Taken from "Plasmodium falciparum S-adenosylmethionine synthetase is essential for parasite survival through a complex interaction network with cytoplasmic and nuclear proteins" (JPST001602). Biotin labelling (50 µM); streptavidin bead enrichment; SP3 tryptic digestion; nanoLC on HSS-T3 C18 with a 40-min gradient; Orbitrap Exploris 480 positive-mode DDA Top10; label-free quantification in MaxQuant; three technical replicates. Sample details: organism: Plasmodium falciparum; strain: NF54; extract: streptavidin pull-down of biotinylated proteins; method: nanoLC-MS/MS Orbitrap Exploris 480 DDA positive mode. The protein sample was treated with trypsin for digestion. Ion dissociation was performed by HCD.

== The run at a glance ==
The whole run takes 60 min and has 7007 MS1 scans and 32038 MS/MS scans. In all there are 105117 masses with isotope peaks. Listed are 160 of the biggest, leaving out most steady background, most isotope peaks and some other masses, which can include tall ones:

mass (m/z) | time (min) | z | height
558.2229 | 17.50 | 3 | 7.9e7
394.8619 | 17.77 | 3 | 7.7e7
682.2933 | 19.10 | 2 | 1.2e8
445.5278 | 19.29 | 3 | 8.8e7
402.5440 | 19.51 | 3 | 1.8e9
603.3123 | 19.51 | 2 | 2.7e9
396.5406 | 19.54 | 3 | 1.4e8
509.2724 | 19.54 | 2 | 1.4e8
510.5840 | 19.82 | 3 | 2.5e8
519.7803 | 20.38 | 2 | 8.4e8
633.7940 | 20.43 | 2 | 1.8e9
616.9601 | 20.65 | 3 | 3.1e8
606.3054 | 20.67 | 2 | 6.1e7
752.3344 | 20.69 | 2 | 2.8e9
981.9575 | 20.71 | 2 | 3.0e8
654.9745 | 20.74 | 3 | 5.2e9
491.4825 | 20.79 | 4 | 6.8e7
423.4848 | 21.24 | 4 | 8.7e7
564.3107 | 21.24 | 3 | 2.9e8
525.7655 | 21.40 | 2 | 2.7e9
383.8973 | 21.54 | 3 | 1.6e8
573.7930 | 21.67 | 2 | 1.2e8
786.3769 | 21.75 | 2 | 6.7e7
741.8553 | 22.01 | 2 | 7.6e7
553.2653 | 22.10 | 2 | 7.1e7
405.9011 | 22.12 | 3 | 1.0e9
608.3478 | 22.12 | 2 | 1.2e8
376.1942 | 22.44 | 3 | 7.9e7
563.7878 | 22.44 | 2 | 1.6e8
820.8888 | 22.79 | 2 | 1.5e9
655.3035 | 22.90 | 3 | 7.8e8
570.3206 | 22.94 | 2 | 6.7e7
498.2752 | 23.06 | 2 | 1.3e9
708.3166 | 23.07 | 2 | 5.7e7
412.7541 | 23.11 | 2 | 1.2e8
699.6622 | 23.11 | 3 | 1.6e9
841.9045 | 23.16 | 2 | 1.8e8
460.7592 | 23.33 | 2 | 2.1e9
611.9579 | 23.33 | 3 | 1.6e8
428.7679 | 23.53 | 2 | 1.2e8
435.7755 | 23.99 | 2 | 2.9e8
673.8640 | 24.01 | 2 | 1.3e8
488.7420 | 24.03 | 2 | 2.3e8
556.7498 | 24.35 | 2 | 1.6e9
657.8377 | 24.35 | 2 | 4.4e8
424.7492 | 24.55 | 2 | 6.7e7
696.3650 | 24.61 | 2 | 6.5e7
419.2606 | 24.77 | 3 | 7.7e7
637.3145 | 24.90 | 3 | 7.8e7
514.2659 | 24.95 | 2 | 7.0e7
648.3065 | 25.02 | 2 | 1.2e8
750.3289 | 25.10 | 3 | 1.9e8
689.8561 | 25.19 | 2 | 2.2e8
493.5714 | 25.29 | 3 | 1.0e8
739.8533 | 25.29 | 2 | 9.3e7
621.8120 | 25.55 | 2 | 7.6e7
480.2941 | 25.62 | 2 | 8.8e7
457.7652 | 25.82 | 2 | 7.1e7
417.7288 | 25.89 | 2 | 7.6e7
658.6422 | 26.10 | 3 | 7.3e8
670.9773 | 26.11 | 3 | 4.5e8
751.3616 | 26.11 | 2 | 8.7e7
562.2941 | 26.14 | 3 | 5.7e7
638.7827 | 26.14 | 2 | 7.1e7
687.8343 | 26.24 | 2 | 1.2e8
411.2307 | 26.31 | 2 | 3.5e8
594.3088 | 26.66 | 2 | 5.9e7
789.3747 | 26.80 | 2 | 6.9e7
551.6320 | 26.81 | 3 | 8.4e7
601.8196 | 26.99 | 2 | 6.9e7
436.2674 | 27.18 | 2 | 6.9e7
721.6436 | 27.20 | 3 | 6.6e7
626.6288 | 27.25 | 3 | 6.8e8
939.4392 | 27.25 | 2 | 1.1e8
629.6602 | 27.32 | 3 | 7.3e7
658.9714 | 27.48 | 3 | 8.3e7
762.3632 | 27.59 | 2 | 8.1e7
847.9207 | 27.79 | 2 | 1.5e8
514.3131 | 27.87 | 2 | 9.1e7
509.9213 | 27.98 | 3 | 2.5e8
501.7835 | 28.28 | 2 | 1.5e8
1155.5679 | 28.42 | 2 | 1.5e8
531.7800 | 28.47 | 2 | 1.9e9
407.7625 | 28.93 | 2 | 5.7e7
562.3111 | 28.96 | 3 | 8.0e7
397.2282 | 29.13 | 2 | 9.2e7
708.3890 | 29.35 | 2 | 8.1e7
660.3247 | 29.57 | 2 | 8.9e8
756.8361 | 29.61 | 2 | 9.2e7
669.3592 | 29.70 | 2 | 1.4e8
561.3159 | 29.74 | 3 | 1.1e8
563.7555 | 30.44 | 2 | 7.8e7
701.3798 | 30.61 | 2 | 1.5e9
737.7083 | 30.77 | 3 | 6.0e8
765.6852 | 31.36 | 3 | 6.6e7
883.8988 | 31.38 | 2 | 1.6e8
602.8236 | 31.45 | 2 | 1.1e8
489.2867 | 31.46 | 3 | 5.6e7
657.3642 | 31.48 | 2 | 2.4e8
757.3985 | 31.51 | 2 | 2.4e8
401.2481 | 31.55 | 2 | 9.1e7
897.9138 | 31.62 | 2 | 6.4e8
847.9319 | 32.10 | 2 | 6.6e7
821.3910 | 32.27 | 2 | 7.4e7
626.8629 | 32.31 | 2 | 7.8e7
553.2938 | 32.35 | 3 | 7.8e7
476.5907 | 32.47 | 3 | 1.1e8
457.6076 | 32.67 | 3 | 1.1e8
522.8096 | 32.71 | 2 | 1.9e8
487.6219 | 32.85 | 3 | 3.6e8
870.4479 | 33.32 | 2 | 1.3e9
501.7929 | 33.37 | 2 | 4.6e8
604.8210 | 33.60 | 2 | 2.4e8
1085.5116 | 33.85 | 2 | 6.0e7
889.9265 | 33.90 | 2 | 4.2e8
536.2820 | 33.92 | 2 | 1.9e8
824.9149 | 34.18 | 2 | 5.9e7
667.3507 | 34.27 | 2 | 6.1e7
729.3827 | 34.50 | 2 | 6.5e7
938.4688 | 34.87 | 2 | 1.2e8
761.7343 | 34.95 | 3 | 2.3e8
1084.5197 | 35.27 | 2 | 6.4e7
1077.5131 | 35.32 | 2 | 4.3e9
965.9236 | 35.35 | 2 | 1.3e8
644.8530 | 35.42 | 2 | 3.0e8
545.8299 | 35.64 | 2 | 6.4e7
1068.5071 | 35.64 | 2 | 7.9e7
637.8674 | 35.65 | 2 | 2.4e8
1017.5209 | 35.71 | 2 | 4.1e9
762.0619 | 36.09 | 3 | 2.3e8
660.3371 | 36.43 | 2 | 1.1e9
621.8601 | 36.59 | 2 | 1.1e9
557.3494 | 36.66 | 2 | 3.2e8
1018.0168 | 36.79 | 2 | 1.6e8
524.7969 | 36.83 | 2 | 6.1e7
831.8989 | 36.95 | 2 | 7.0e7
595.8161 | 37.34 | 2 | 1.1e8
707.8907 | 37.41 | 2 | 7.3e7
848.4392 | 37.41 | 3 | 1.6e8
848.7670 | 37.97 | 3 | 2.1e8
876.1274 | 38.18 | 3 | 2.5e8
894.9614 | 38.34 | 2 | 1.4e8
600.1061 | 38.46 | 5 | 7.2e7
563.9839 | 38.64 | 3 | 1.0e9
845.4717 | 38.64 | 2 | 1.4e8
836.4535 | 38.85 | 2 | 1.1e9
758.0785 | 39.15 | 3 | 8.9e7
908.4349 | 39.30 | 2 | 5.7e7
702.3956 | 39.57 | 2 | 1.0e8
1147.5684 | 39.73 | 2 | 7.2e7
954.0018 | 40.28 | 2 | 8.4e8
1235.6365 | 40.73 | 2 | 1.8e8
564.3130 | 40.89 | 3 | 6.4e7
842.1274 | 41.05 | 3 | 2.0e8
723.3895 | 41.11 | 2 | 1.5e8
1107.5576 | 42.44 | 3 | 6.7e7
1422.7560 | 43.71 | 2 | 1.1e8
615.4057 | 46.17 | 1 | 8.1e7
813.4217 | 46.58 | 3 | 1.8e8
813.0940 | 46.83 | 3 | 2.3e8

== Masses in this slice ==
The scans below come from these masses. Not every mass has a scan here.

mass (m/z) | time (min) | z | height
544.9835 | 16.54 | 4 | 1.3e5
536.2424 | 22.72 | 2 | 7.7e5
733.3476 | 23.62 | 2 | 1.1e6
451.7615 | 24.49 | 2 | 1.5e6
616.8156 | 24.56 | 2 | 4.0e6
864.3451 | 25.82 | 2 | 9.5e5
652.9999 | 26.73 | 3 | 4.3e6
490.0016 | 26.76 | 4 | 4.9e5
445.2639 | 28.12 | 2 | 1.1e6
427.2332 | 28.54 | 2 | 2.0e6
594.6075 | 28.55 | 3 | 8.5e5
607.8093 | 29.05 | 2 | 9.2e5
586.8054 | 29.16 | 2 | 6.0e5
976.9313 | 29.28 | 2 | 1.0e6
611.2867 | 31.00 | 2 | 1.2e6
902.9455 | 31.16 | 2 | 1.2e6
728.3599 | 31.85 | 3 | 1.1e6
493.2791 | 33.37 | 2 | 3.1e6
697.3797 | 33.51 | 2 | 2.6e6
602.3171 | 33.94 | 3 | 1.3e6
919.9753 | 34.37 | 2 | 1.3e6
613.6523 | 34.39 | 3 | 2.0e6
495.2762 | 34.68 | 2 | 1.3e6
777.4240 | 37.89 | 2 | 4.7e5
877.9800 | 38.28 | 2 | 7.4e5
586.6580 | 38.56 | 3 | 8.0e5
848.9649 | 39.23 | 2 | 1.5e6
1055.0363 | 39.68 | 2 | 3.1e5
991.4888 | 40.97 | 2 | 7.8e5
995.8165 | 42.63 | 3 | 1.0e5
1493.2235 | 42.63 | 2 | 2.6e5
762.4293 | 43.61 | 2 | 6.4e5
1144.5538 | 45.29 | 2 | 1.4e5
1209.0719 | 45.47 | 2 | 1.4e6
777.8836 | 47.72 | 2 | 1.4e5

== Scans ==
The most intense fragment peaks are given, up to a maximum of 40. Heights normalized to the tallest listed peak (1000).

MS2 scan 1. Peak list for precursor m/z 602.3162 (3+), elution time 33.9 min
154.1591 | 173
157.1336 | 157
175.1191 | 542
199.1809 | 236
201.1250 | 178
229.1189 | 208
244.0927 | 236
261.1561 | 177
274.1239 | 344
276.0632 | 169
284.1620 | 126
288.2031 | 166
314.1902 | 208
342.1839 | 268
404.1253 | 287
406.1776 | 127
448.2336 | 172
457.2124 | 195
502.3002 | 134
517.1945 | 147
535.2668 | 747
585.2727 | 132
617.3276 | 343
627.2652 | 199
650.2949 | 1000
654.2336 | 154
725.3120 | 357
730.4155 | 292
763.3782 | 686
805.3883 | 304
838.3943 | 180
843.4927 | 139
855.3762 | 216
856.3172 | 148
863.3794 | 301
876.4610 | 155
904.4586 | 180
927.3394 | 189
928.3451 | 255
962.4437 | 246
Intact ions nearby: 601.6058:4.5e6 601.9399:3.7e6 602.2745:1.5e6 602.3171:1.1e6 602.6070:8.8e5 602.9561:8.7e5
Candidates, best first: {"IKDEDFDVLIDIQNK": 0.90}
Peak assignments:
m/z 261.1561: y2
m/z 502.3002: y4
m/z 617.3276: y5
m/z 730.4155: y6
m/z 843.4927: y7
m/z 863.3794: b7
m/z 962.4437: b8
Likely interfering peptide: NHNNFIDILYEEER, 3+, precursor 602.62. Ions: y1 175.1191, b5 627.2652, y5 725.3120, y6 838.3943, b7 855.3762

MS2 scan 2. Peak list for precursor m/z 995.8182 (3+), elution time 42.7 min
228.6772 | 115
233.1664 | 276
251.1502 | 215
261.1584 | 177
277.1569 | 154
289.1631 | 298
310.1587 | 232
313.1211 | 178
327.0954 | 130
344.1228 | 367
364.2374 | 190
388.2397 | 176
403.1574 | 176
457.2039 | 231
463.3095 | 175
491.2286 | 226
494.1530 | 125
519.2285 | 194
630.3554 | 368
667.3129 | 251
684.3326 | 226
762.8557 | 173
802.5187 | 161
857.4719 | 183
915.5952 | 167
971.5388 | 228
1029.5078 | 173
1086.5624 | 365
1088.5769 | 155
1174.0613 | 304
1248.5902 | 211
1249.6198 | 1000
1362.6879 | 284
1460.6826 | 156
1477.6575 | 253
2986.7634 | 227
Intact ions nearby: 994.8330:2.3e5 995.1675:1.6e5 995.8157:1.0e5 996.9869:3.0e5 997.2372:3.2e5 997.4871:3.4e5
Candidates, best first: {"NNDINILNEYQEYIYDNNILEVNR": 0.90}
Peak assignments:
m/z 277.1569: int(YI)
m/z 289.1631: y2
m/z 327.0954: b3-NH3
m/z 344.1228: b3
m/z 457.2039: b4
m/z 630.3554: y5
m/z 667.3129: b6-NH3
m/z 684.3326: b6
m/z 857.4719: y7
m/z 971.5388: y8
m/z 1086.5624: y9
m/z 1249.6198: y10
m/z 1362.6879: y11
m/z 1460.6826: b12

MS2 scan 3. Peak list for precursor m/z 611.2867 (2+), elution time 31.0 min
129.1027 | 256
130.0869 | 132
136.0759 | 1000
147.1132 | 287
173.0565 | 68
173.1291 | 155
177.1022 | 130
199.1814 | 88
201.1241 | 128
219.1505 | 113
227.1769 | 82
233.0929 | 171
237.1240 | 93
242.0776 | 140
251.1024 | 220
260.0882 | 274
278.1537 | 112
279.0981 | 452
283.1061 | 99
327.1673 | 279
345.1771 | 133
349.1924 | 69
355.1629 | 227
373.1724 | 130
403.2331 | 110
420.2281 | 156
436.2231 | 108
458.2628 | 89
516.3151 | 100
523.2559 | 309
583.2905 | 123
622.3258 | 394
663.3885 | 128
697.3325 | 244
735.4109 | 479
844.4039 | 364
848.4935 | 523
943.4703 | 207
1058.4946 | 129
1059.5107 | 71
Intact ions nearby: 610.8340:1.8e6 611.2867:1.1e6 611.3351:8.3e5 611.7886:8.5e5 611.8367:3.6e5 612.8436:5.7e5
Candidates, best first: {"YDVFNYC(cam)LK": 0.99}
Peak assignments:
m/z 129.1027: y1-H2O
m/z 130.0869: y1-NH3
m/z 136.0759: imm Y
m/z 147.1132: y1
m/z 251.1024: a2
m/z 279.0981: b2
m/z 420.2281: y3
m/z 583.2905: y4
m/z 697.3325: y5
m/z 844.4039: y6
m/z 943.4703: y7
m/z 1058.4946: y8
Likely interfering peptide: GDSIILVSSAMK, 2+, precursor 610.83. Ions: b2 173.0565, b3 260.0882, y2 278.1537, y3 349.1924, b4 373.1724, y4 436.2231, y5 523.2559, y6 622.3258, y7 735.4109, y8 848.4935

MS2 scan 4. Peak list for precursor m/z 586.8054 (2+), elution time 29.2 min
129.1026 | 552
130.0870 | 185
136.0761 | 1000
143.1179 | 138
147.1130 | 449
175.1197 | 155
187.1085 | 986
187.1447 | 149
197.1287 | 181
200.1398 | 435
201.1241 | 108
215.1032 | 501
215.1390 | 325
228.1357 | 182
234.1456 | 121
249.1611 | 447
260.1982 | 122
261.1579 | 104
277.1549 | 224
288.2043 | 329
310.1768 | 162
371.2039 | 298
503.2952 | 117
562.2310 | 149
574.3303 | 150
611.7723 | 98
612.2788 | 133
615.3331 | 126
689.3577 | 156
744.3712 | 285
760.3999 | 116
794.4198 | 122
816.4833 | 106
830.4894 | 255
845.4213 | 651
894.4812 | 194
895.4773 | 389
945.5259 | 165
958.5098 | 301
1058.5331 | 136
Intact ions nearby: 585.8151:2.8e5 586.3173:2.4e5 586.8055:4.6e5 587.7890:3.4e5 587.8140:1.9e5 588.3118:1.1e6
Candidates, best first: {"DVITEMIHSK": 0.99}
Peak assignments:
m/z 129.1026: y1-H2O
m/z 130.0870: y1-NH3
m/z 147.1130: y1
m/z 187.1085: a2
m/z 215.1032: b2
m/z 234.1456: y2
m/z 310.1768: b3-H2O
m/z 371.2039: y3
m/z 615.3331: y5
m/z 744.3712: y6
m/z 845.4213: y7
m/z 958.5098: y8

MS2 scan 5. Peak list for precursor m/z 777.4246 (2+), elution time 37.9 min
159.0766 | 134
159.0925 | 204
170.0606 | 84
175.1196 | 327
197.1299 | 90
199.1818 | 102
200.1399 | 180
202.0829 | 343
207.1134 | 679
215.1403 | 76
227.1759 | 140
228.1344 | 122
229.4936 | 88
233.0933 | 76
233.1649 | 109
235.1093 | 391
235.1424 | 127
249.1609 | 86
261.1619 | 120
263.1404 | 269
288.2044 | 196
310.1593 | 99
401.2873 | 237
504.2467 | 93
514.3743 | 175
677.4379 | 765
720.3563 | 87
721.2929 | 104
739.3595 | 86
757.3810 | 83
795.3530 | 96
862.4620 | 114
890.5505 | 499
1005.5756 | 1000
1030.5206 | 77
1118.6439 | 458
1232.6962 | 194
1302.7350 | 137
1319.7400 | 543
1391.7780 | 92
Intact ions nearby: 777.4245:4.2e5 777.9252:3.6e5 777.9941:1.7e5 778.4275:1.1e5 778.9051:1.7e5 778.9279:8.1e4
Candidates, best first: {"YASNLDNVYLLIR": 0.99}
Peak assignments:
m/z 159.0766: int(AS)
m/z 175.1196: y1
m/z 199.1818: int(LL-CO)
m/z 200.1399: int(NL-CO)
m/z 202.0829: int(SN)
m/z 207.1134: a2
m/z 227.1759: int(LL)
m/z 228.1344: int(NL)
m/z 235.1093: b2
m/z 263.1404: int(VY)
m/z 288.2044: y2
m/z 401.2873: y3
m/z 514.3743: y4
m/z 677.4379: y5
m/z 890.5505: y7
m/z 1005.5756: y8
m/z 1232.6962: y10
m/z 1319.7400: y11

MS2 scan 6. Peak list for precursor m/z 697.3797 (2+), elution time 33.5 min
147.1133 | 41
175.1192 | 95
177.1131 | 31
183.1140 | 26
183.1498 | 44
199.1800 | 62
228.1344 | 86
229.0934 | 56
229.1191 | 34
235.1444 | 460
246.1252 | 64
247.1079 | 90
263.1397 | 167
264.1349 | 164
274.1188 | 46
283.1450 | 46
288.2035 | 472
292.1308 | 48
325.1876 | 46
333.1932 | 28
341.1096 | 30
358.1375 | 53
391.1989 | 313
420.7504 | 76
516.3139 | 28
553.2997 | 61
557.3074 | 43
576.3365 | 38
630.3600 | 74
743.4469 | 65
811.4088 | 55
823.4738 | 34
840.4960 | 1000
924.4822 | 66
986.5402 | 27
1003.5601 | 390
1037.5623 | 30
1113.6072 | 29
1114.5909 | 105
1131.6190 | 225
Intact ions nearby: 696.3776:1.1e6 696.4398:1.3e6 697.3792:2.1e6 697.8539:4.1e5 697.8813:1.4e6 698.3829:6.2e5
Candidates, best first: {"YVQYPLNIDIR": 0.99}
Peak assignments:
m/z 175.1192: y1
m/z 228.1344: int(VQ)
m/z 229.1191: int(ID)
m/z 235.1444: a2
m/z 263.1397: b2
m/z 264.1349: int(QY-CO)
m/z 288.2035: y2
m/z 292.1308: int(QY)
m/z 325.1876: int(PLN)
m/z 391.1989: b3
m/z 420.7504: y7++
m/z 516.3139: y4
m/z 553.2997: int(PLNID)
m/z 557.3074: y9-H2O++
m/z 630.3600: y5
m/z 743.4469: y6
m/z 823.4738: y7-NH3
m/z 840.4960: y7
m/z 986.5402: y8-NH3
m/z 1003.5601: y8
m/z 1113.6072: y9-H2O
m/z 1114.5909: y9-NH3
m/z 1131.6190: y9

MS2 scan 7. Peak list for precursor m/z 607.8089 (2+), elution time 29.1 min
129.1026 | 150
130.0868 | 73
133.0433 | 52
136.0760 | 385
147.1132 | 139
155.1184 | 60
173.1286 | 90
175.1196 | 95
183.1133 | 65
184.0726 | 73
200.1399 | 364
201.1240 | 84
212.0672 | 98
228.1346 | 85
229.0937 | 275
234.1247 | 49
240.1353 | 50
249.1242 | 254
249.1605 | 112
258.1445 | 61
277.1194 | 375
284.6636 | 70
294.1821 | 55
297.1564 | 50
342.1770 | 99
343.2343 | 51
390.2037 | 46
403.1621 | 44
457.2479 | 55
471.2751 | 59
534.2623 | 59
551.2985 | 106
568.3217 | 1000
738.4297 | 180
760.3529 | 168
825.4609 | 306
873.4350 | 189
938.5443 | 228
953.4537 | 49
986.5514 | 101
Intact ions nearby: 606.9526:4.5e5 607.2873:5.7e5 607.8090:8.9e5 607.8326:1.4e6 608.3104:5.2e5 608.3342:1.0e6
Candidates, best first: {"NNILSSEYFK": 0.99}
Peak assignments:
m/z 129.1026: y1-H2O
m/z 130.0868: y1-NH3
m/z 136.0760: imm Y
m/z 147.1132: y1
m/z 212.0672: b2-NH3
m/z 229.0937: b2
m/z 294.1821: y2
m/z 342.1770: b3
m/z 457.2479: y3
m/z 760.3529: y6
m/z 873.4350: y7
Likely interfering peptide: FELSGIPPAQR, 2+, precursor 607.83. Ions: y1 175.1196, b2 277.1194, b3 390.2037, y5 568.3217, y7 738.4297, y8 825.4609, y9 938.5443

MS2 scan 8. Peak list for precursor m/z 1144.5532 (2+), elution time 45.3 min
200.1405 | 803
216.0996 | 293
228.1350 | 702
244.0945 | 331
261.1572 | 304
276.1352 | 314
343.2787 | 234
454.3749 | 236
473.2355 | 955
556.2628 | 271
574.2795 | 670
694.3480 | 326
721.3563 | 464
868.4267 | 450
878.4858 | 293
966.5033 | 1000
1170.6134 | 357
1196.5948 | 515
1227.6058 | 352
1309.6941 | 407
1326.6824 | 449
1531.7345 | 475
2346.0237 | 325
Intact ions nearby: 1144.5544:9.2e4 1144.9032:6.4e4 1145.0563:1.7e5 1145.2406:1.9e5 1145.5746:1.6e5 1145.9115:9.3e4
Candidates, best first: {"NIMTNEEFITNLFFTPDNK": 0.90}
Peak assignments:
m/z 200.1405: a2
m/z 216.0996: int(TN)
m/z 228.1350: b2
m/z 244.0945: int(NE)
m/z 261.1572: y2
m/z 473.2355: y4
m/z 556.2628: b5-H2O
m/z 574.2795: y5
m/z 721.3563: y6
m/z 868.4267: y7
m/z 1196.5948: y10
m/z 1309.6941: y11

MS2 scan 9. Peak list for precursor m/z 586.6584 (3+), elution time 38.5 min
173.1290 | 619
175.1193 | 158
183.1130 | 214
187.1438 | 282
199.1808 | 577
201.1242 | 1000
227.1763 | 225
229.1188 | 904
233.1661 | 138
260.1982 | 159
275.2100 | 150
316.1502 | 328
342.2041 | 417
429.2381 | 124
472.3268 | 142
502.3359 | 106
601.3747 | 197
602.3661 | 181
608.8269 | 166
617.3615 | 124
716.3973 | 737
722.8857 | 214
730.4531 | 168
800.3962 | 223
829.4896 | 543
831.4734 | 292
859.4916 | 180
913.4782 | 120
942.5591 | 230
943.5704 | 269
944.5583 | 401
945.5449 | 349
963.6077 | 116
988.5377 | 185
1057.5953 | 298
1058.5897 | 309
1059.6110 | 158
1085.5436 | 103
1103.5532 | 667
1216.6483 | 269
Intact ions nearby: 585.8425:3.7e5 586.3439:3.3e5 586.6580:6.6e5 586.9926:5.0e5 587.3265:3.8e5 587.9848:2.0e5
Candidates, best first: {"LSIDLLDEELDNLKK": 0.99}
Peak assignments:
m/z 173.1290: a2
m/z 183.1130: b2-H2O
m/z 201.1242: b2
m/z 275.2100: y2
m/z 316.1502: int(SID)
m/z 342.2041: int(IDL)
m/z 429.2381: b4
m/z 502.3359: y4
m/z 608.8269: y10++
m/z 617.3615: y5
m/z 722.8857: y12++
m/z 730.4531: y6
m/z 859.4916: y7
m/z 988.5377: y8
m/z 1085.5436: y9-H2O
m/z 1103.5532: y9
m/z 1216.6483: y10

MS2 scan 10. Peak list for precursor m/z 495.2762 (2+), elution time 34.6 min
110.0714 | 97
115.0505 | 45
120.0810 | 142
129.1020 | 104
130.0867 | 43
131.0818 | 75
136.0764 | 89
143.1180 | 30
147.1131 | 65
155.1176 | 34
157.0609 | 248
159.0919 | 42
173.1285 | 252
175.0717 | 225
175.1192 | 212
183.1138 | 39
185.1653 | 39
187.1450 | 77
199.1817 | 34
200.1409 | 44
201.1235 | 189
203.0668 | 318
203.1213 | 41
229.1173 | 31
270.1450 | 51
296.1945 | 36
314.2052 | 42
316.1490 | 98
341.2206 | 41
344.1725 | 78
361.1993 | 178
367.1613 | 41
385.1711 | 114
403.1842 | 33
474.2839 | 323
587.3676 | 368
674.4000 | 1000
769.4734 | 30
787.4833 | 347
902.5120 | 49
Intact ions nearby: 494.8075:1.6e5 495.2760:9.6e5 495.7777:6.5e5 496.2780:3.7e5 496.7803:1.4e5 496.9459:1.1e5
Candidates, best first: {"SDLSLLWR": 0.99}
Peak assignments:
m/z 159.0919: imm W
m/z 173.1285: int(LS-CO)
m/z 175.0717: a2
m/z 175.1192: y1
m/z 183.1138: int(LS-H2O)
m/z 201.1235: int(LS)
m/z 203.0668: b2
m/z 229.1173: int(DL)
m/z 316.1490: b3
m/z 344.1725: y2-NH3
m/z 361.1993: y2
m/z 385.1711: b4-H2O
m/z 403.1842: b4
m/z 474.2839: y3
m/z 587.3676: y4
m/z 674.4000: y5
m/z 769.4734: y6-H2O
m/z 787.4833: y6
m/z 902.5120: y7

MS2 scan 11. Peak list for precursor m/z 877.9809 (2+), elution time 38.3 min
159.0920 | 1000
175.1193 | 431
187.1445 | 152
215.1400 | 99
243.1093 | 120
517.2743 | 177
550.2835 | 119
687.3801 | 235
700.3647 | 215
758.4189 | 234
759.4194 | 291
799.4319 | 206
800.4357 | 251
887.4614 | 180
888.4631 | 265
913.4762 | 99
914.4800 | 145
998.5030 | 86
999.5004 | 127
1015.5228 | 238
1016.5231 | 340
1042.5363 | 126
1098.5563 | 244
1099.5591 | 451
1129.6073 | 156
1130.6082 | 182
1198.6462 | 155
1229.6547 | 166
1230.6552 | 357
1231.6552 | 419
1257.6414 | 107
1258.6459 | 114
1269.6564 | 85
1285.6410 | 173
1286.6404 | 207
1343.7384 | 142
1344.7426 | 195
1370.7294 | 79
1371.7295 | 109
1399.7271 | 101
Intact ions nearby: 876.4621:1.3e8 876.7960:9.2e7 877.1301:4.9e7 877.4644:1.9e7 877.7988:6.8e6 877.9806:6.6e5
Candidates, best first: {"ILVC(cam)APSNAAIDEILR": 0.55, "SALILC(cam)YGHVAARAPR": 0.10, "anything else": 0.35}
The evidence is split between these peptides.
Peak assignments under the best match:
m/z 175.1193: y1
m/z 1198.6462: y11
m/z 1269.6564: y12

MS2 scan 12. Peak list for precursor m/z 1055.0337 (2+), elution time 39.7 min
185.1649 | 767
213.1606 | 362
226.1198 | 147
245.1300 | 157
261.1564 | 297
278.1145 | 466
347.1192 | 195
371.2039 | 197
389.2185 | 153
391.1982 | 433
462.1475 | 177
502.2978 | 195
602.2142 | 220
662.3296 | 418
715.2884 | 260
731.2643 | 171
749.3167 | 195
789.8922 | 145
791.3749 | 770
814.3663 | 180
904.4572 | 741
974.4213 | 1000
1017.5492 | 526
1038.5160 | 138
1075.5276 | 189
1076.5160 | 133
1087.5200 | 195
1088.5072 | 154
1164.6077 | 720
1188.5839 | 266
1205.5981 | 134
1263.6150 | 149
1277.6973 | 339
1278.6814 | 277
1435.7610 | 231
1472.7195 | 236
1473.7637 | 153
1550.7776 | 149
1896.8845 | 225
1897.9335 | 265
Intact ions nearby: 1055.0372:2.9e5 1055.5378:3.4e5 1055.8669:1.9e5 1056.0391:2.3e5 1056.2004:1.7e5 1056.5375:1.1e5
Candidates, best first: {"IVSGSDDGTLFLIEC(cam)LQNK": 0.99}
Peak assignments:
m/z 185.1649: a2
m/z 213.1606: b2
m/z 261.1564: y2
m/z 347.1192: int(SGSD)
m/z 371.2039: y3-H2O
m/z 389.2185: y3
m/z 502.2978: y4
m/z 662.3296: y5
m/z 791.3749: y6
m/z 814.3663: b9-H2O
m/z 904.4572: y7
m/z 1017.5492: y8
m/z 1164.6077: y9
m/z 1205.5981: b12
m/z 1277.6973: y10
m/z 1435.7610: y12
m/z 1550.7776: y13
m/z 1896.8845: y17

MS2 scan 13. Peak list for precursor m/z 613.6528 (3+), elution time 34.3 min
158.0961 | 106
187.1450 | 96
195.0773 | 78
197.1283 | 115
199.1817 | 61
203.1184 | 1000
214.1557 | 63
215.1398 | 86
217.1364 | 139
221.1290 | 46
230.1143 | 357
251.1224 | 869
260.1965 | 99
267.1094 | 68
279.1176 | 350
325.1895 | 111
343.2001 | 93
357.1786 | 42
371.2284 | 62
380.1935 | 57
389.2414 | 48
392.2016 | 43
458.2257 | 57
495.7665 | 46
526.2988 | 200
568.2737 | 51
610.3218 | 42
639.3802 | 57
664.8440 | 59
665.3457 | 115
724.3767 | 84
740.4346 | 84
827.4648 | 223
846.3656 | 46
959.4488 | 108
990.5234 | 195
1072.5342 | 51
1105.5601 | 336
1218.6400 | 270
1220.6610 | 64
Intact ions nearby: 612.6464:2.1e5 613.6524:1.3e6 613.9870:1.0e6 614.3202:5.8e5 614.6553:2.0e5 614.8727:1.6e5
Candidates, best first: {"FMITQLDYSTLHEIK": 0.99}
Peak assignments:
m/z 187.1450: int(IT-CO)
m/z 197.1283: int(IT-H2O)
m/z 215.1398: int(IT)
m/z 230.1143: int(TQ)
m/z 251.1224: a2
m/z 260.1965: y2
m/z 267.1094: int(HE)
m/z 279.1176: b2
m/z 325.1895: int(ITQ-H2O)
m/z 343.2001: int(ITQ)
m/z 357.1786: int(QLD)
m/z 371.2284: y3-H2O
m/z 380.1935: int(LHE)
m/z 389.2414: y3
m/z 392.2016: b3
m/z 458.2257: int(TQLD)
m/z 495.7665: y8++
m/z 526.2988: y4
m/z 639.3802: y5
m/z 664.8440: y11-H2O++
m/z 665.3457: y11-NH3++
m/z 724.3767: y12++
m/z 740.4346: y6
m/z 827.4648: y7
m/z 990.5234: y8
m/z 1105.5601: y9
m/z 1218.6400: y10

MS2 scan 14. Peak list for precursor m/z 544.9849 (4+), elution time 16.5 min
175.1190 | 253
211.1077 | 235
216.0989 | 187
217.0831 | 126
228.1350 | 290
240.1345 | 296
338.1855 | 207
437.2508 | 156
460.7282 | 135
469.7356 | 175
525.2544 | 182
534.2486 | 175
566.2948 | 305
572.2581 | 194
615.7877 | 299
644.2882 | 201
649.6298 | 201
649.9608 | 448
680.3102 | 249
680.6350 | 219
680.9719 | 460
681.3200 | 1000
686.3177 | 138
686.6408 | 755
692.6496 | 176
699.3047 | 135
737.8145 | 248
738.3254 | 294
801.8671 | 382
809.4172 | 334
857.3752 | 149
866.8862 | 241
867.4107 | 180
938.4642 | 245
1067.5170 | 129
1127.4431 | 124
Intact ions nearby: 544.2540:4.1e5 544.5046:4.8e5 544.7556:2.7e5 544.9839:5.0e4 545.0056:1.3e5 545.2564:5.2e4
Candidates, best first: {"GNNDTVHNNDKDDGFNMNR": 0.60, "anything else": 0.40}
Peak assignments:
m/z 175.1190: y1
m/z 534.2486: y4
m/z 681.3200: y5
m/z 738.3254: b7
Likely interfering peptide: VQTNEKDEYEEKDEVYR, 4+, precursor 544.25. Ions: b2 228.1350, y3 437.2508, y4 566.2948, y6 809.4172, y7 938.4642

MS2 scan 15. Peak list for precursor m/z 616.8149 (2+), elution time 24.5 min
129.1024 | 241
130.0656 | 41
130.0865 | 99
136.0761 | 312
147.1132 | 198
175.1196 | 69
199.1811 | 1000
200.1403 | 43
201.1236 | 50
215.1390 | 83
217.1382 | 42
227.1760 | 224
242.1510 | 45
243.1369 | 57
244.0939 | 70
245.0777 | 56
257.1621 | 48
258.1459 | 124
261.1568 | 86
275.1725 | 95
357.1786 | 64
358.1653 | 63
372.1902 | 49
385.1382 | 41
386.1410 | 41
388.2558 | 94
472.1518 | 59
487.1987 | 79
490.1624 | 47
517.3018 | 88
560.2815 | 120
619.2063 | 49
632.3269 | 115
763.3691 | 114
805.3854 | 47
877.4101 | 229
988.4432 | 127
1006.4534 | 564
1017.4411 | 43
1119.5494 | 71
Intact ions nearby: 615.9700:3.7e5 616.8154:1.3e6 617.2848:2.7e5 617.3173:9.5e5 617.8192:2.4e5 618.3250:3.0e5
Candidates, best first: {"LIENMDELQK": 0.99}
Peak assignments:
m/z 129.1024: y1-H2O
m/z 130.0865: y1-NH3
m/z 147.1132: y1
m/z 199.1811: a2
m/z 215.1390: int(IE-CO)
m/z 227.1760: b2
m/z 242.1510: int(LQ)
m/z 243.1369: int(IE)
m/z 244.0939: int(EN)
m/z 245.0777: int(DE)
m/z 257.1621: y2-H2O
m/z 258.1459: y2-NH3
m/z 275.1725: y2
m/z 357.1786: int(IEN)
m/z 388.2558: y3
m/z 490.1624: int(ENMD)
m/z 517.3018: y4
m/z 632.3269: y5
m/z 763.3691: y6
m/z 877.4101: y7
m/z 988.4432: y8-H2O
m/z 1006.4534: y8

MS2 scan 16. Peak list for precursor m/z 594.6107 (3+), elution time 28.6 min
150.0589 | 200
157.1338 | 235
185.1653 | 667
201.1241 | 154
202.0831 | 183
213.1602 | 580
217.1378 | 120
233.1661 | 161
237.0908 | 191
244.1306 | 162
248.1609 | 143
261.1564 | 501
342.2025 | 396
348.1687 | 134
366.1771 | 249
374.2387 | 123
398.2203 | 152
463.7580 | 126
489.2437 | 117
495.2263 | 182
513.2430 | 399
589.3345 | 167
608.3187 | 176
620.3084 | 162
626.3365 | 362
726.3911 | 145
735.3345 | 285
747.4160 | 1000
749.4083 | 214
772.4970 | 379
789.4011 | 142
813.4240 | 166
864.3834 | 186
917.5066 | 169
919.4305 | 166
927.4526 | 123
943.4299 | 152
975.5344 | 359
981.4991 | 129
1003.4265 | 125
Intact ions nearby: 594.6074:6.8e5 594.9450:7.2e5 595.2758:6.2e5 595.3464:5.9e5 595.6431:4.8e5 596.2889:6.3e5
Candidates, best first: {"EVHFIYEEDDMINK": 0.99}
Peak assignments:
m/z 201.1241: a2
m/z 244.1306: y2-NH3
m/z 261.1564: y2
m/z 348.1687: b3-H2O
m/z 366.1771: b3
m/z 374.2387: y3
m/z 398.2203: int(HFI)
m/z 495.2263: b4-H2O
m/z 513.2430: b4
m/z 608.3187: b5-H2O
m/z 620.3084: y5
m/z 626.3365: b5
m/z 735.3345: y6
m/z 789.4011: b6
m/z 864.3834: y7

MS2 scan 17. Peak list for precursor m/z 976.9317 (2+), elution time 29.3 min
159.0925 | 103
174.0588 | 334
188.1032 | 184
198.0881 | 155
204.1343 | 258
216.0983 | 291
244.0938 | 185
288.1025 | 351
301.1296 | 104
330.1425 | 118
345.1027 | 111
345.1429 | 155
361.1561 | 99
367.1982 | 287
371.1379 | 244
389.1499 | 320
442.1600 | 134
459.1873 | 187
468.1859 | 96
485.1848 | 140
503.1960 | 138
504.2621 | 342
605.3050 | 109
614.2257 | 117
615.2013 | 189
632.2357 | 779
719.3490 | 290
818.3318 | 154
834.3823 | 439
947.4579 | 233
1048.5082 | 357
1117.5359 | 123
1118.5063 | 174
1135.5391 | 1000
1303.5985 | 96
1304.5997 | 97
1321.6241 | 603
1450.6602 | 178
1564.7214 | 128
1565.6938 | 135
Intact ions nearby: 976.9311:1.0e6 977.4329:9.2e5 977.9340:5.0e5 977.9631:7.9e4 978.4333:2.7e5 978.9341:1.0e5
Candidates, best first: {"(ac)-MNTNEWSTIDNTHYGK": 0.99}
Peak assignments:
m/z 159.0925: imm W
m/z 174.0588: b1
m/z 188.1032: int(NT-CO)
m/z 198.0881: int(NT-H2O)
m/z 204.1343: y2
m/z 216.0983: int(NT)
m/z 244.0938: int(NE)
m/z 288.1025: b2
m/z 301.1296: int(HY)
m/z 330.1425: int(NTN)
m/z 345.1429: int(TNE)
m/z 361.1561: a3
m/z 367.1982: y3
m/z 371.1379: b3-H2O
m/z 389.1499: b3
m/z 459.1873: int(NTNE)
m/z 468.1859: int(DNTH)
m/z 485.1848: b4-H2O
m/z 503.1960: b4
m/z 504.2621: y4
m/z 605.3050: y5
m/z 614.2257: b5-H2O
m/z 632.2357: b5
m/z 719.3490: y6
m/z 834.3823: y7
m/z 947.4579: y8
m/z 1048.5082: y9
m/z 1117.5359: y10-H2O
m/z 1118.5063: y10-NH3
m/z 1135.5391: y10
m/z 1303.5985: y11-H2O
m/z 1304.5997: y11-NH3
m/z 1321.6241: y11
m/z 1450.6602: y12
m/z 1564.7214: y13

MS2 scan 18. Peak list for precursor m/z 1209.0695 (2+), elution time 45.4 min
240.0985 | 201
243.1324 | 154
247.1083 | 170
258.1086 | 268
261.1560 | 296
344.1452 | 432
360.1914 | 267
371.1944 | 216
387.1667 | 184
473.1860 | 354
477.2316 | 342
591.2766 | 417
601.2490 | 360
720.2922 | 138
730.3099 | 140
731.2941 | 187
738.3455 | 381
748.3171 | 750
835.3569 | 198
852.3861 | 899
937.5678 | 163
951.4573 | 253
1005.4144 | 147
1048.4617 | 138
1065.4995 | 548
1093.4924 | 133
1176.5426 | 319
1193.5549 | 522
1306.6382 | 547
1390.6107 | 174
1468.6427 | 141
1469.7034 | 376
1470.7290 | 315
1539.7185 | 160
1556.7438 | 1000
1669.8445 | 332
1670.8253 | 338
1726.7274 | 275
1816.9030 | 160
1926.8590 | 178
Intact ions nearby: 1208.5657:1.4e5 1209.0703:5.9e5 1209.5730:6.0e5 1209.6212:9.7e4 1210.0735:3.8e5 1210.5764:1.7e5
Candidates, best first: {"DDIEQFISYLQNVNFNSENK": 0.99}
Peak assignments:
m/z 240.0985: int(EQ-H2O)
m/z 243.1324: int(IE)
m/z 258.1086: int(EQ)
m/z 261.1560: y2
m/z 344.1452: b3
m/z 371.1944: int(IEQ)
m/z 473.1860: b4
m/z 477.2316: y4
m/z 591.2766: y5
m/z 601.2490: b5
m/z 730.3099: b6-H2O
m/z 731.2941: b6-NH3
m/z 738.3455: y6
m/z 748.3171: b6
m/z 835.3569: y7-NH3
m/z 852.3861: y7
m/z 951.4573: y8
m/z 1048.4617: y9-NH3
m/z 1065.4995: y9
m/z 1093.4924: b9-H2O
m/z 1176.5426: y10-NH3
m/z 1193.5549: y10
m/z 1306.6382: y11
m/z 1469.7034: y12
m/z 1539.7185: y13-NH3
m/z 1556.7438: y13
m/z 1669.8445: y14
m/z 1816.9030: y15

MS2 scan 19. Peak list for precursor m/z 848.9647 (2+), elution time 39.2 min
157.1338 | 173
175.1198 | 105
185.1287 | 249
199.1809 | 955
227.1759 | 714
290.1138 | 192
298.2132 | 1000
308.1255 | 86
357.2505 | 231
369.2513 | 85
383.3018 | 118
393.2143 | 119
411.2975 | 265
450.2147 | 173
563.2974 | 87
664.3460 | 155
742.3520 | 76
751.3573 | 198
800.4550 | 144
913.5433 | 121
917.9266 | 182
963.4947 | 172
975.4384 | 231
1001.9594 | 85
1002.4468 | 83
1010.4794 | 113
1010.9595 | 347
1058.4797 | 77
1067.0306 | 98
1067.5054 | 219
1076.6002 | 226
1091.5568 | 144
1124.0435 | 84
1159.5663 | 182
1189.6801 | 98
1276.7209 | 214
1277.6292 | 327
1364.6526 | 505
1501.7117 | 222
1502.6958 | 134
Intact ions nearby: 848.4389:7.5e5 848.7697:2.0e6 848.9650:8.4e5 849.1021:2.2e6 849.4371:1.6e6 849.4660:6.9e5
Candidates, best first: {"YSGISLYISNELPLK": 0.90}
Peak assignments:
m/z 290.1138: b3-H2O
m/z 308.1255: b3
m/z 357.2505: y3
m/z 800.4550: y7
m/z 913.5433: y8
m/z 1076.6002: y9
m/z 1189.6801: y10
m/z 1276.7209: y11

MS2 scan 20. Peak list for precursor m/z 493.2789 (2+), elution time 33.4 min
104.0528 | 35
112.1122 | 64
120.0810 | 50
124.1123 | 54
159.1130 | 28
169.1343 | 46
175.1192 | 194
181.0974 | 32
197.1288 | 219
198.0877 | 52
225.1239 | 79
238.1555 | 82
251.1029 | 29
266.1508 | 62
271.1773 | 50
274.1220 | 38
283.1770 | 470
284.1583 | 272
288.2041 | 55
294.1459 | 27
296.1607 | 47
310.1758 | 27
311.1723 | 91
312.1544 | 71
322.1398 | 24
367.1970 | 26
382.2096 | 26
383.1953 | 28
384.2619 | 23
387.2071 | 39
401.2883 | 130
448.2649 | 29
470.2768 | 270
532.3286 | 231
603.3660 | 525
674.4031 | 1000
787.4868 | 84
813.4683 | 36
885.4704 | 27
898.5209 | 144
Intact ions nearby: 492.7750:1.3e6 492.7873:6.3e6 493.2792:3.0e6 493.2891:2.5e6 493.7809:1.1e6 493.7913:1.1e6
Candidates, best first: {"N(-nh3)TLAAMLIR": 0.70, "anything else": 0.30}
Peak assignments:
m/z 104.0528: imm M
m/z 175.1192: y1
m/z 271.1773: y2-NH3
m/z 274.1220: int(AAM)
m/z 284.1583: a3
m/z 288.2041: y2
m/z 294.1459: b3-H2O
m/z 312.1544: b3
m/z 383.1953: b4
m/z 384.2619: y3-NH3
m/z 387.2071: int(LAAM)
m/z 401.2883: y3
m/z 532.3286: y4
m/z 603.3660: y5
m/z 674.4031: y6
m/z 787.4868: y7

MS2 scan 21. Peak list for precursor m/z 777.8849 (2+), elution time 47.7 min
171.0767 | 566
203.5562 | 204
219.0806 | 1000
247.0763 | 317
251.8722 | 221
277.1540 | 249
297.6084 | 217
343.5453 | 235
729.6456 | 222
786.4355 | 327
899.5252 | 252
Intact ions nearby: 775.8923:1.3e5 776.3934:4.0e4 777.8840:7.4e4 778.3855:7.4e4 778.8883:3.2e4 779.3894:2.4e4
Candidates, best first: {"DMFDFLYLYSIK": 0.90}
Peak assignments:
m/z 219.0806: a2
m/z 247.0763: b2
m/z 277.1540: int(LY)
m/z 786.4355: y6
m/z 899.5252: y7

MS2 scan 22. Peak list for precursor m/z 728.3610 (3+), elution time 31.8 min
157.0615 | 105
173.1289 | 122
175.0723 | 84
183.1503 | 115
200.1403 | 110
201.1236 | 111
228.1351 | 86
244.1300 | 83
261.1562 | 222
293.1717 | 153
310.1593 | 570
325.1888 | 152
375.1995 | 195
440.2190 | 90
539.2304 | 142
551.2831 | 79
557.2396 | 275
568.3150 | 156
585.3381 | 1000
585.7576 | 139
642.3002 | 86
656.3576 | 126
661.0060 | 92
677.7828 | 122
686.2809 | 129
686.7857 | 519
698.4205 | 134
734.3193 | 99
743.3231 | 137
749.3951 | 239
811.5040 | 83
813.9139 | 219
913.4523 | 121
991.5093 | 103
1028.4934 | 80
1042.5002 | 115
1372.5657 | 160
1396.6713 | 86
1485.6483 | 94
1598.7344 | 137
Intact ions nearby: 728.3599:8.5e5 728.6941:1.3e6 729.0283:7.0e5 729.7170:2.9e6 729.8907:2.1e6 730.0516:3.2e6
Candidates, best first: {"SDK(bio)EWNRDDLLPLNNK": 0.90}
Peak assignments:
m/z 175.0723: a2
m/z 200.1403: int(LN-CO)
m/z 228.1351: int(LN)
m/z 244.1300: y2-NH3
m/z 261.1562: y2
m/z 293.1717: y5++
m/z 325.1888: int(PLN)
m/z 375.1995: y3
m/z 539.2304: b3-H2O
m/z 557.2396: b3
m/z 568.3150: y5-NH3
m/z 585.3381: y5
m/z 656.3576: y11++
m/z 661.0060: y14+++
m/z 677.7828: b9-H2O++
m/z 686.2809: b4
m/z 686.7857: b9++
m/z 698.4205: y6
m/z 734.3193: b10-H2O++
m/z 743.3231: b10++
m/z 749.3951: y12++
m/z 811.5040: y7
m/z 813.9139: y13++
m/z 1372.5657: b9
m/z 1485.6483: b10
m/z 1598.7344: b11

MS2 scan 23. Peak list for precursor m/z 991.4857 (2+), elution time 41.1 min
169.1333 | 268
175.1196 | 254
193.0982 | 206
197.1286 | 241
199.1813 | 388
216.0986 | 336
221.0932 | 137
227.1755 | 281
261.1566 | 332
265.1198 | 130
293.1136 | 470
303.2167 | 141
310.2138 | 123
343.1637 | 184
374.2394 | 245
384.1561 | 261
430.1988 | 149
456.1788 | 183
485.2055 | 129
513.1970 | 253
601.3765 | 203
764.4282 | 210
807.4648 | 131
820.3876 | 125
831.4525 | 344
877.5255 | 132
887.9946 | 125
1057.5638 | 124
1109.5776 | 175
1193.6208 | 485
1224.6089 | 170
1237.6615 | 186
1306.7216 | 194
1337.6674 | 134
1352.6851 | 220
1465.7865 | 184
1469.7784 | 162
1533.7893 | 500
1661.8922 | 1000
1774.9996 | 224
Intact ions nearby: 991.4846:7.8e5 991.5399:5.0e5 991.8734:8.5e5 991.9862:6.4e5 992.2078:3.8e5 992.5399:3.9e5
Candidates, best first: {"GYYEYISNDLYNILNK": 0.99}
Peak assignments:
m/z 193.0982: a2
m/z 221.0932: b2
m/z 261.1566: y2
m/z 343.1637: int(NDL)
m/z 374.2394: y3
m/z 384.1561: b3
m/z 456.1788: int(YYE)
m/z 485.2055: a4
m/z 513.1970: b4
m/z 601.3765: y5
m/z 764.4282: y6
m/z 877.5255: y7
m/z 1193.6208: y10
m/z 1306.7216: y11
m/z 1469.7784: y12

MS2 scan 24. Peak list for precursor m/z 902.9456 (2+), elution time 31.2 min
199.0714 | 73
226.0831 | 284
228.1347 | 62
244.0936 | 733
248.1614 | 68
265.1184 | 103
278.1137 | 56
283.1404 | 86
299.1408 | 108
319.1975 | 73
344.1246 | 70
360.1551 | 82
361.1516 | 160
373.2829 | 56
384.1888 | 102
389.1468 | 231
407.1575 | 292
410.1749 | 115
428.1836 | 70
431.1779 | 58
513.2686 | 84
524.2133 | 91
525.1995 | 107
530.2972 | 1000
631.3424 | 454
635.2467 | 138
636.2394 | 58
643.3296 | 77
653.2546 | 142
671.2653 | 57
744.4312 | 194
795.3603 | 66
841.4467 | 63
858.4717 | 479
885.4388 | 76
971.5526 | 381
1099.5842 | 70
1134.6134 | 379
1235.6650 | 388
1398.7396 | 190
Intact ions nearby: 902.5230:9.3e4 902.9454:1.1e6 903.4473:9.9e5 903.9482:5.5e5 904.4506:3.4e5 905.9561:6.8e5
Candidates, best first: {"ENYYTYLNITPNATK": 0.99}
Peak assignments:
m/z 226.0831: b2-H2O
m/z 228.1347: int(LN)
m/z 244.0936: b2
m/z 248.1614: y2
m/z 265.1184: int(YT)
m/z 278.1137: int(NY)
m/z 283.1404: int(PNA)
m/z 319.1975: y3
m/z 384.1888: int(TPNA)
m/z 389.1468: b3-H2O
m/z 407.1575: b3
m/z 410.1749: int(YYT-H2O)
m/z 428.1836: int(YYT)
m/z 513.2686: y5-NH3
m/z 530.2972: y5
m/z 631.3424: y6
m/z 653.2546: b5-H2O
m/z 671.2653: b5
m/z 744.4312: y7
m/z 841.4467: y8-NH3
m/z 858.4717: y8
m/z 971.5526: y9
m/z 1134.6134: y10
m/z 1235.6650: y11
m/z 1398.7396: y12

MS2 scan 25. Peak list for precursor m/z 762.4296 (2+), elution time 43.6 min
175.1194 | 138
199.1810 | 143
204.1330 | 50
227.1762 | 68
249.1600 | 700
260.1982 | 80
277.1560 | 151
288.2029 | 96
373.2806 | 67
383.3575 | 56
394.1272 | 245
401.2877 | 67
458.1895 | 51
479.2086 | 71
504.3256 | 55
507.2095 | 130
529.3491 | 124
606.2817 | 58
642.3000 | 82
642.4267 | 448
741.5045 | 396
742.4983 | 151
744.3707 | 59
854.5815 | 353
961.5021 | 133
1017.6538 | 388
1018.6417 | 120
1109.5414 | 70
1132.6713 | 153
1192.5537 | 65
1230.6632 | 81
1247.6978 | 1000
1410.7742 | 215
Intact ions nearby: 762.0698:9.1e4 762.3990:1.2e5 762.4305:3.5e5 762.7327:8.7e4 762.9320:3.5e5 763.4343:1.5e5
Candidates, best first: {"IYN(deam)DYLVLQLIR": 0.99}
Peak assignments:
m/z 175.1194: y1
m/z 199.1810: int(LI-CO)
m/z 227.1762: int(LI)
m/z 249.1600: a2
m/z 277.1560: b2
m/z 288.2029: y2
m/z 394.1272: int(YN(deam)D)
m/z 401.2877: y3
m/z 507.2095: b4
m/z 529.3491: y4
m/z 642.4267: y5
m/z 741.5045: y6
m/z 854.5815: y7
m/z 1017.6538: y8
m/z 1132.6713: y9
m/z 1230.6632: y10-NH3
m/z 1247.6978: y10
m/z 1410.7742: y11

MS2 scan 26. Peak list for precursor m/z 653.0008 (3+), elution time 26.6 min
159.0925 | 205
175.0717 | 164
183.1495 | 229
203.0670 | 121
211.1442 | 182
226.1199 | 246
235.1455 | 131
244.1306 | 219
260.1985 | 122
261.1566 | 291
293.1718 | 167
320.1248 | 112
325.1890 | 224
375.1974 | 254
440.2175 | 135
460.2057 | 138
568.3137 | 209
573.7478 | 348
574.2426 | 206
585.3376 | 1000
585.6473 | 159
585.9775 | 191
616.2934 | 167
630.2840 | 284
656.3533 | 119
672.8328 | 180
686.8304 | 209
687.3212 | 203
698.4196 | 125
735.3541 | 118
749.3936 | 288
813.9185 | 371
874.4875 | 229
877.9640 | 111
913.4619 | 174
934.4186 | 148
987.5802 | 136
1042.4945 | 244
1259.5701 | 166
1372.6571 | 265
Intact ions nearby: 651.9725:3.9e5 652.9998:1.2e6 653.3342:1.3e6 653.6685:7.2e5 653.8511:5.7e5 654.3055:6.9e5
Compared with scan 22, the neutral mass is about 226.08 Da lighter. Shared peaks include that scan's y2, y3, y5, y5++, y6, y11++, y12++ and y13++. Shifted by that mass, divided by the ion's charge: that scan's b4 to 460.2057, b9++ to 573.7478, b10 to 1259.5701, b10++ to 630.2840, b11 to 1372.6571.
Candidates, best first: {"SDKEWNRDDLLPLNNK": 0.99}
Peak assignments:
m/z 159.0925: imm W
m/z 175.0717: a2
m/z 183.1495: int(LP-CO)
m/z 203.0670: b2
m/z 211.1442: int(LP)
m/z 244.1306: y2-NH3
m/z 261.1566: y2
m/z 293.1718: y5++
m/z 325.1890: int(PLN)
m/z 375.1974: y3
m/z 460.2057: b4
m/z 568.3137: y5-NH3
m/z 573.7478: b9++
m/z 585.3376: y5
m/z 585.6473: y14+++
m/z 585.9775: y14+++ iso1
m/z 630.2840: b10++
m/z 656.3533: y11++
m/z 686.8304: b11++
m/z 698.4196: y6
m/z 735.3541: b12++
m/z 749.3936: y12++
m/z 813.9185: y13++
m/z 877.9640: y14++
m/z 1259.5701: b10
m/z 1372.6571: b11
Likely interfering peptide: DGFIDKEEIIK, 2+, precursor 653.85. Ions: y2 260.1985, b3 320.1248, y7 874.4875, b8 934.4186, y8 987.5802

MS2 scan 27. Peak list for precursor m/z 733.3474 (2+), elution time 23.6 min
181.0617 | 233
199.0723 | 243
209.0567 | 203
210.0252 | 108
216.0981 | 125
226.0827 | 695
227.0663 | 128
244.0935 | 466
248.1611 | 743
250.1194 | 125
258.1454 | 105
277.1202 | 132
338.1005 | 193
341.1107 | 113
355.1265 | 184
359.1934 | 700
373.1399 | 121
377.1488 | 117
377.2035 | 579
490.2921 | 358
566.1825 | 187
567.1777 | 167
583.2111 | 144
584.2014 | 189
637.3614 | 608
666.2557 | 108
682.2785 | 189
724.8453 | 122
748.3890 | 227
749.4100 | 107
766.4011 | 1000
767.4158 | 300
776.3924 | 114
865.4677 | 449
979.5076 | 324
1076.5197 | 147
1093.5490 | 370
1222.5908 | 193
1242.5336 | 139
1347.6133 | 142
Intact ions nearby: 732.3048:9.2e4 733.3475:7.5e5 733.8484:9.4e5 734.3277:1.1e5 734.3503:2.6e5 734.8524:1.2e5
Candidates, best first: {"ENENNVEFIETK": 0.99}
Peak assignments:
m/z 216.0981: a2
m/z 226.0827: b2-H2O
m/z 227.0663: b2-NH3
m/z 244.0935: b2
m/z 248.1611: y2
m/z 277.1202: int(EF)
m/z 355.1265: b3-H2O
m/z 359.1934: y3-H2O
m/z 373.1399: b3
m/z 377.2035: y3
m/z 490.2921: y4
m/z 583.2111: b5-H2O
m/z 584.2014: b5-NH3
m/z 637.3614: y5
m/z 682.2785: b6-H2O
m/z 748.3890: y6-H2O
m/z 766.4011: y6
m/z 865.4677: y7
m/z 979.5076: y8
m/z 1076.5197: y9-NH3
m/z 1093.5490: y9
m/z 1222.5908: y10

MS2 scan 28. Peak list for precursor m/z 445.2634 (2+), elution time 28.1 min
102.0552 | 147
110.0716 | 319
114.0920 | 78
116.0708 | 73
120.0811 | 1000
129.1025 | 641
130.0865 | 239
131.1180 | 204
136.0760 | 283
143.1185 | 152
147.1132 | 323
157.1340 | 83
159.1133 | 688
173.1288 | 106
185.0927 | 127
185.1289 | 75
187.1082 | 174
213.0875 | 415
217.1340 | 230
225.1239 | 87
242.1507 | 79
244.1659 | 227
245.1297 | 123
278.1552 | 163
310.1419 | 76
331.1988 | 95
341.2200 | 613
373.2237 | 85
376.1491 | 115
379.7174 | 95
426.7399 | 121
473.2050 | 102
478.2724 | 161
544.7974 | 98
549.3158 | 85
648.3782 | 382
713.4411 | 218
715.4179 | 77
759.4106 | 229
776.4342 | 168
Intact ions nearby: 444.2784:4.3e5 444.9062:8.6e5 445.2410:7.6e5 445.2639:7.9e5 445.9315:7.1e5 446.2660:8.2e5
Candidates, best first: {"IQGLSLMK": 0.99}
Peak assignments:
m/z 129.1025: y1-H2O
m/z 130.0865: y1-NH3
m/z 147.1132: y1
m/z 225.1239: b2-NH3
m/z 242.1507: b2
m/z 278.1552: y2
m/z 379.7174: y7-H2O++
m/z 478.2724: y4
m/z 648.3782: y6
m/z 759.4106: y7-NH3
m/z 776.4342: y7

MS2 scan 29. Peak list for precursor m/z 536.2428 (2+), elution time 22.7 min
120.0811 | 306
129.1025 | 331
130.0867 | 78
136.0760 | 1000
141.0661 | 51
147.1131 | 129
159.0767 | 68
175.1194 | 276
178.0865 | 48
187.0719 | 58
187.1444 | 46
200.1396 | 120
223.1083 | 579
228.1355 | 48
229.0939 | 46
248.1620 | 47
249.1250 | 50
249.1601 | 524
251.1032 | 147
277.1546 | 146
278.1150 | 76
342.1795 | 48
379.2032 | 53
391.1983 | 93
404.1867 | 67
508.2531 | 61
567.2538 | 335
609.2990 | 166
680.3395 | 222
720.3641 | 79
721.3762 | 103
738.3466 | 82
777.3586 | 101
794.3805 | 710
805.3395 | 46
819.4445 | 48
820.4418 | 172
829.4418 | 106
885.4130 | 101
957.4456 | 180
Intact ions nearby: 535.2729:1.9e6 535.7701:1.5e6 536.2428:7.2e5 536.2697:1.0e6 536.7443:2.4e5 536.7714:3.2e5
Candidates, best first: {"GEFETGFER": 0.99}
Peak assignments:
m/z 120.0811: imm F
m/z 159.0767: a2
m/z 175.1194: y1
m/z 187.0719: b2
m/z 508.2531: y4
m/z 609.2990: y5
m/z 738.3466: y6
m/z 885.4130: y7

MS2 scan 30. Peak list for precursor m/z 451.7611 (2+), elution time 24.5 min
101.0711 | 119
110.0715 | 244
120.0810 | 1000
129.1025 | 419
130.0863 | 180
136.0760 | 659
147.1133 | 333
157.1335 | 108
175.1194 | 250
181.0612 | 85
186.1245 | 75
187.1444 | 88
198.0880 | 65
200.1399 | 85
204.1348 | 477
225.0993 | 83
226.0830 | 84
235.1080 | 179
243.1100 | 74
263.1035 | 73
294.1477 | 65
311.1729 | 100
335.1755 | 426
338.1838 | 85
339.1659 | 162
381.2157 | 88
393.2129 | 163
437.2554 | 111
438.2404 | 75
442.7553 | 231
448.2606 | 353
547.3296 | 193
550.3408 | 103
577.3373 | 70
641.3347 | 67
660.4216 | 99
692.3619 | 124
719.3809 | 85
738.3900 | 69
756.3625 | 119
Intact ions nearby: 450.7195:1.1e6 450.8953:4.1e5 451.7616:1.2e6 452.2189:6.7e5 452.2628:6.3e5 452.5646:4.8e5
Candidates, best first: {"QNLVIMGK": 0.99}
Peak assignments:
m/z 101.0711: a1
m/z 129.1025: y1-H2O
m/z 130.0863: y1-NH3
m/z 147.1133: y1
m/z 186.1245: y2-H2O
m/z 204.1348: y2
m/z 225.0993: b2-H2O
m/z 226.0830: b2-NH3
m/z 243.1100: b2
m/z 335.1755: y3
m/z 338.1838: b3-H2O
m/z 339.1659: b3-NH3
m/z 437.2554: b4-H2O
m/z 438.2404: b4-NH3
m/z 442.7553: p-H2O++
m/z 448.2606: y4
m/z 547.3296: y5
m/z 550.3408: b5-H2O

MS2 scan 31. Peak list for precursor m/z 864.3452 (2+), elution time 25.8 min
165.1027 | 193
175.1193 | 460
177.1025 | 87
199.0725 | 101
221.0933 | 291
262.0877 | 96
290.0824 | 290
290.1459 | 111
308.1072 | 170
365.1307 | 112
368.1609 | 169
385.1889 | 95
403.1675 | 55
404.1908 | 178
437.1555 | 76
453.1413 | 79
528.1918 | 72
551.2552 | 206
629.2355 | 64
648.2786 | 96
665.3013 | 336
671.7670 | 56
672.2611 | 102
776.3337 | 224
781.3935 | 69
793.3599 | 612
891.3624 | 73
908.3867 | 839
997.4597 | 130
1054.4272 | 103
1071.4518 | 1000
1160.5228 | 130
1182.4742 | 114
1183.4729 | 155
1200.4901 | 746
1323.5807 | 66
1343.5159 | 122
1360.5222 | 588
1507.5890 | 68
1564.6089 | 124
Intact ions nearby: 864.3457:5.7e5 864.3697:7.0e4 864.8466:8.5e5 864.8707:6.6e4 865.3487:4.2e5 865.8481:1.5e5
Candidates, best first: {"YGFC(cam)EYDQNFNDR": 0.99}
Peak assignments:
m/z 175.1193: y1
m/z 221.0933: b2
m/z 262.0877: int(C(cam)E-CO)
m/z 290.0824: int(C(cam)E)
m/z 290.1459: y2
m/z 308.1072: int(FC(cam))
m/z 365.1307: int(GFC(cam))
m/z 368.1609: b3
m/z 404.1908: y3
m/z 453.1413: int(C(cam)EY)
m/z 528.1918: b4
m/z 551.2552: y4
m/z 648.2786: y5-NH3
m/z 665.3013: y5
m/z 671.7670: y10-H2O++
m/z 776.3337: y6-NH3
m/z 793.3599: y6
m/z 891.3624: y7-NH3
m/z 908.3867: y7
m/z 1054.4272: y8-NH3
m/z 1071.4518: y8
m/z 1182.4742: y9-H2O
m/z 1183.4729: y9-NH3
m/z 1200.4901: y9
m/z 1360.5222: y10
m/z 1507.5890: y11
m/z 1564.6089: y12

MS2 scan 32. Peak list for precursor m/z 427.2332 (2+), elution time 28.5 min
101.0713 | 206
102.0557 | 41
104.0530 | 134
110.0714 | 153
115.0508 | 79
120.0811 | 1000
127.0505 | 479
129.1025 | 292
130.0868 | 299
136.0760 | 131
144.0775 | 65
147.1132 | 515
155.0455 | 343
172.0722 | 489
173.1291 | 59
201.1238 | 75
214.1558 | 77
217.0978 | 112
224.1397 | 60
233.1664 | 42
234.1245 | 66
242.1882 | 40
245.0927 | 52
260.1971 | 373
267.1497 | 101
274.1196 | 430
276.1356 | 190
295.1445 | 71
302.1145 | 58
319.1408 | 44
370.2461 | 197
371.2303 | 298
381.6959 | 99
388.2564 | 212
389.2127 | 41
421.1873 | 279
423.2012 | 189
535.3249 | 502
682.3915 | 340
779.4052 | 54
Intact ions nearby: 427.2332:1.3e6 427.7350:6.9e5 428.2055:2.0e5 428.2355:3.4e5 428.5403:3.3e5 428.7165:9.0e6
Candidates, best first: {"GNFFQIK": 0.99}
Peak assignments:
m/z 101.0713: imm Q
m/z 120.0811: imm F
m/z 129.1025: y1-H2O
m/z 130.0868: y1-NH3
m/z 144.0775: a2
m/z 147.1132: y1
m/z 155.0455: b2-NH3
m/z 172.0722: b2
m/z 242.1882: y2-H2O
m/z 260.1971: y2
m/z 267.1497: int(FF-CO)
m/z 276.1356: int(FQ)
m/z 295.1445: int(FF)
m/z 302.1145: b3-NH3
m/z 319.1408: b3
m/z 370.2461: y3-H2O
m/z 371.2303: y3-NH3
m/z 388.2564: y3
m/z 423.2012: int(FFQ)
m/z 535.3249: y4
m/z 682.3915: y5
m/z 779.4052: y6-NH3

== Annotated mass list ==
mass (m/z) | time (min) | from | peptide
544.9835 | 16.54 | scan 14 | GNNDTVHNNDKDDGFNMNR (uncertain)
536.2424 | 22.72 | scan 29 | GEFETGFER
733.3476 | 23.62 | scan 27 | ENENNVEFIETK
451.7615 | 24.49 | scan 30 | QNLVIMGK
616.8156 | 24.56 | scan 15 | LIENMDELQK
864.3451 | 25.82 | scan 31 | YGFC(cam)EYDQNFNDR
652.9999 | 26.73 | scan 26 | SDKEWNRDDLLPLNNK
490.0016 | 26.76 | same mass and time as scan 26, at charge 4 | SDKEWNRDDLLPLNNK
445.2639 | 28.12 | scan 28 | IQGLSLMK
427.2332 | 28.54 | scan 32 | GNFFQIK
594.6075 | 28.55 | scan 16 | EVHFIYEEDDMINK
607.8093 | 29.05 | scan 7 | NNILSSEYFK
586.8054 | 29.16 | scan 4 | DVITEMIHSK
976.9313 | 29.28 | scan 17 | (ac)-MNTNEWSTIDNTHYGK
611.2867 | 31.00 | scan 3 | YDVFNYC(cam)LK
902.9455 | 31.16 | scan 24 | ENYYTYLNITPNATK
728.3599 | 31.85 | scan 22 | SDK(bio)EWNRDDLLPLNNK
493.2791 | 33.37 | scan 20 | N(-nh3)TLAAMLIR (uncertain)
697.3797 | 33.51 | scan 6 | YVQYPLNIDIR
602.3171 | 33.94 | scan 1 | IKDEDFDVLIDIQNK
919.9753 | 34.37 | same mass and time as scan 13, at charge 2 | FMITQLDYSTLHEIK
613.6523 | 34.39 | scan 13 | FMITQLDYSTLHEIK
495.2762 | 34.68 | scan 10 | SDLSLLWR
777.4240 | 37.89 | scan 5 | YASNLDNVYLLIR
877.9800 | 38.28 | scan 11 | ILVC(cam)APSNAAIDEILR (uncertain)
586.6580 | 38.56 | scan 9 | LSIDLLDEELDNLKK
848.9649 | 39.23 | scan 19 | YSGISLYISNELPLK
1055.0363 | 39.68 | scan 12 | IVSGSDDGTLFLIEC(cam)LQNK
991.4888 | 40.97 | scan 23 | GYYEYISNDLYNILNK
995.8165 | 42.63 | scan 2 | NNDINILNEYQEYIYDNNILEVNR
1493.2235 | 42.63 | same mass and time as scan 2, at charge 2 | NNDINILNEYQEYIYDNNILEVNR
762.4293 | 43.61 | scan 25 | IYN(deam)DYLVLQLIR
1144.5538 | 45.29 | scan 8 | NIMTNEEFITNLFFTPDNK
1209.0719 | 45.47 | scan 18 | DDIEQFISYLQNVNFNSENK
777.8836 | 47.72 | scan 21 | DMFDFLYLYSIK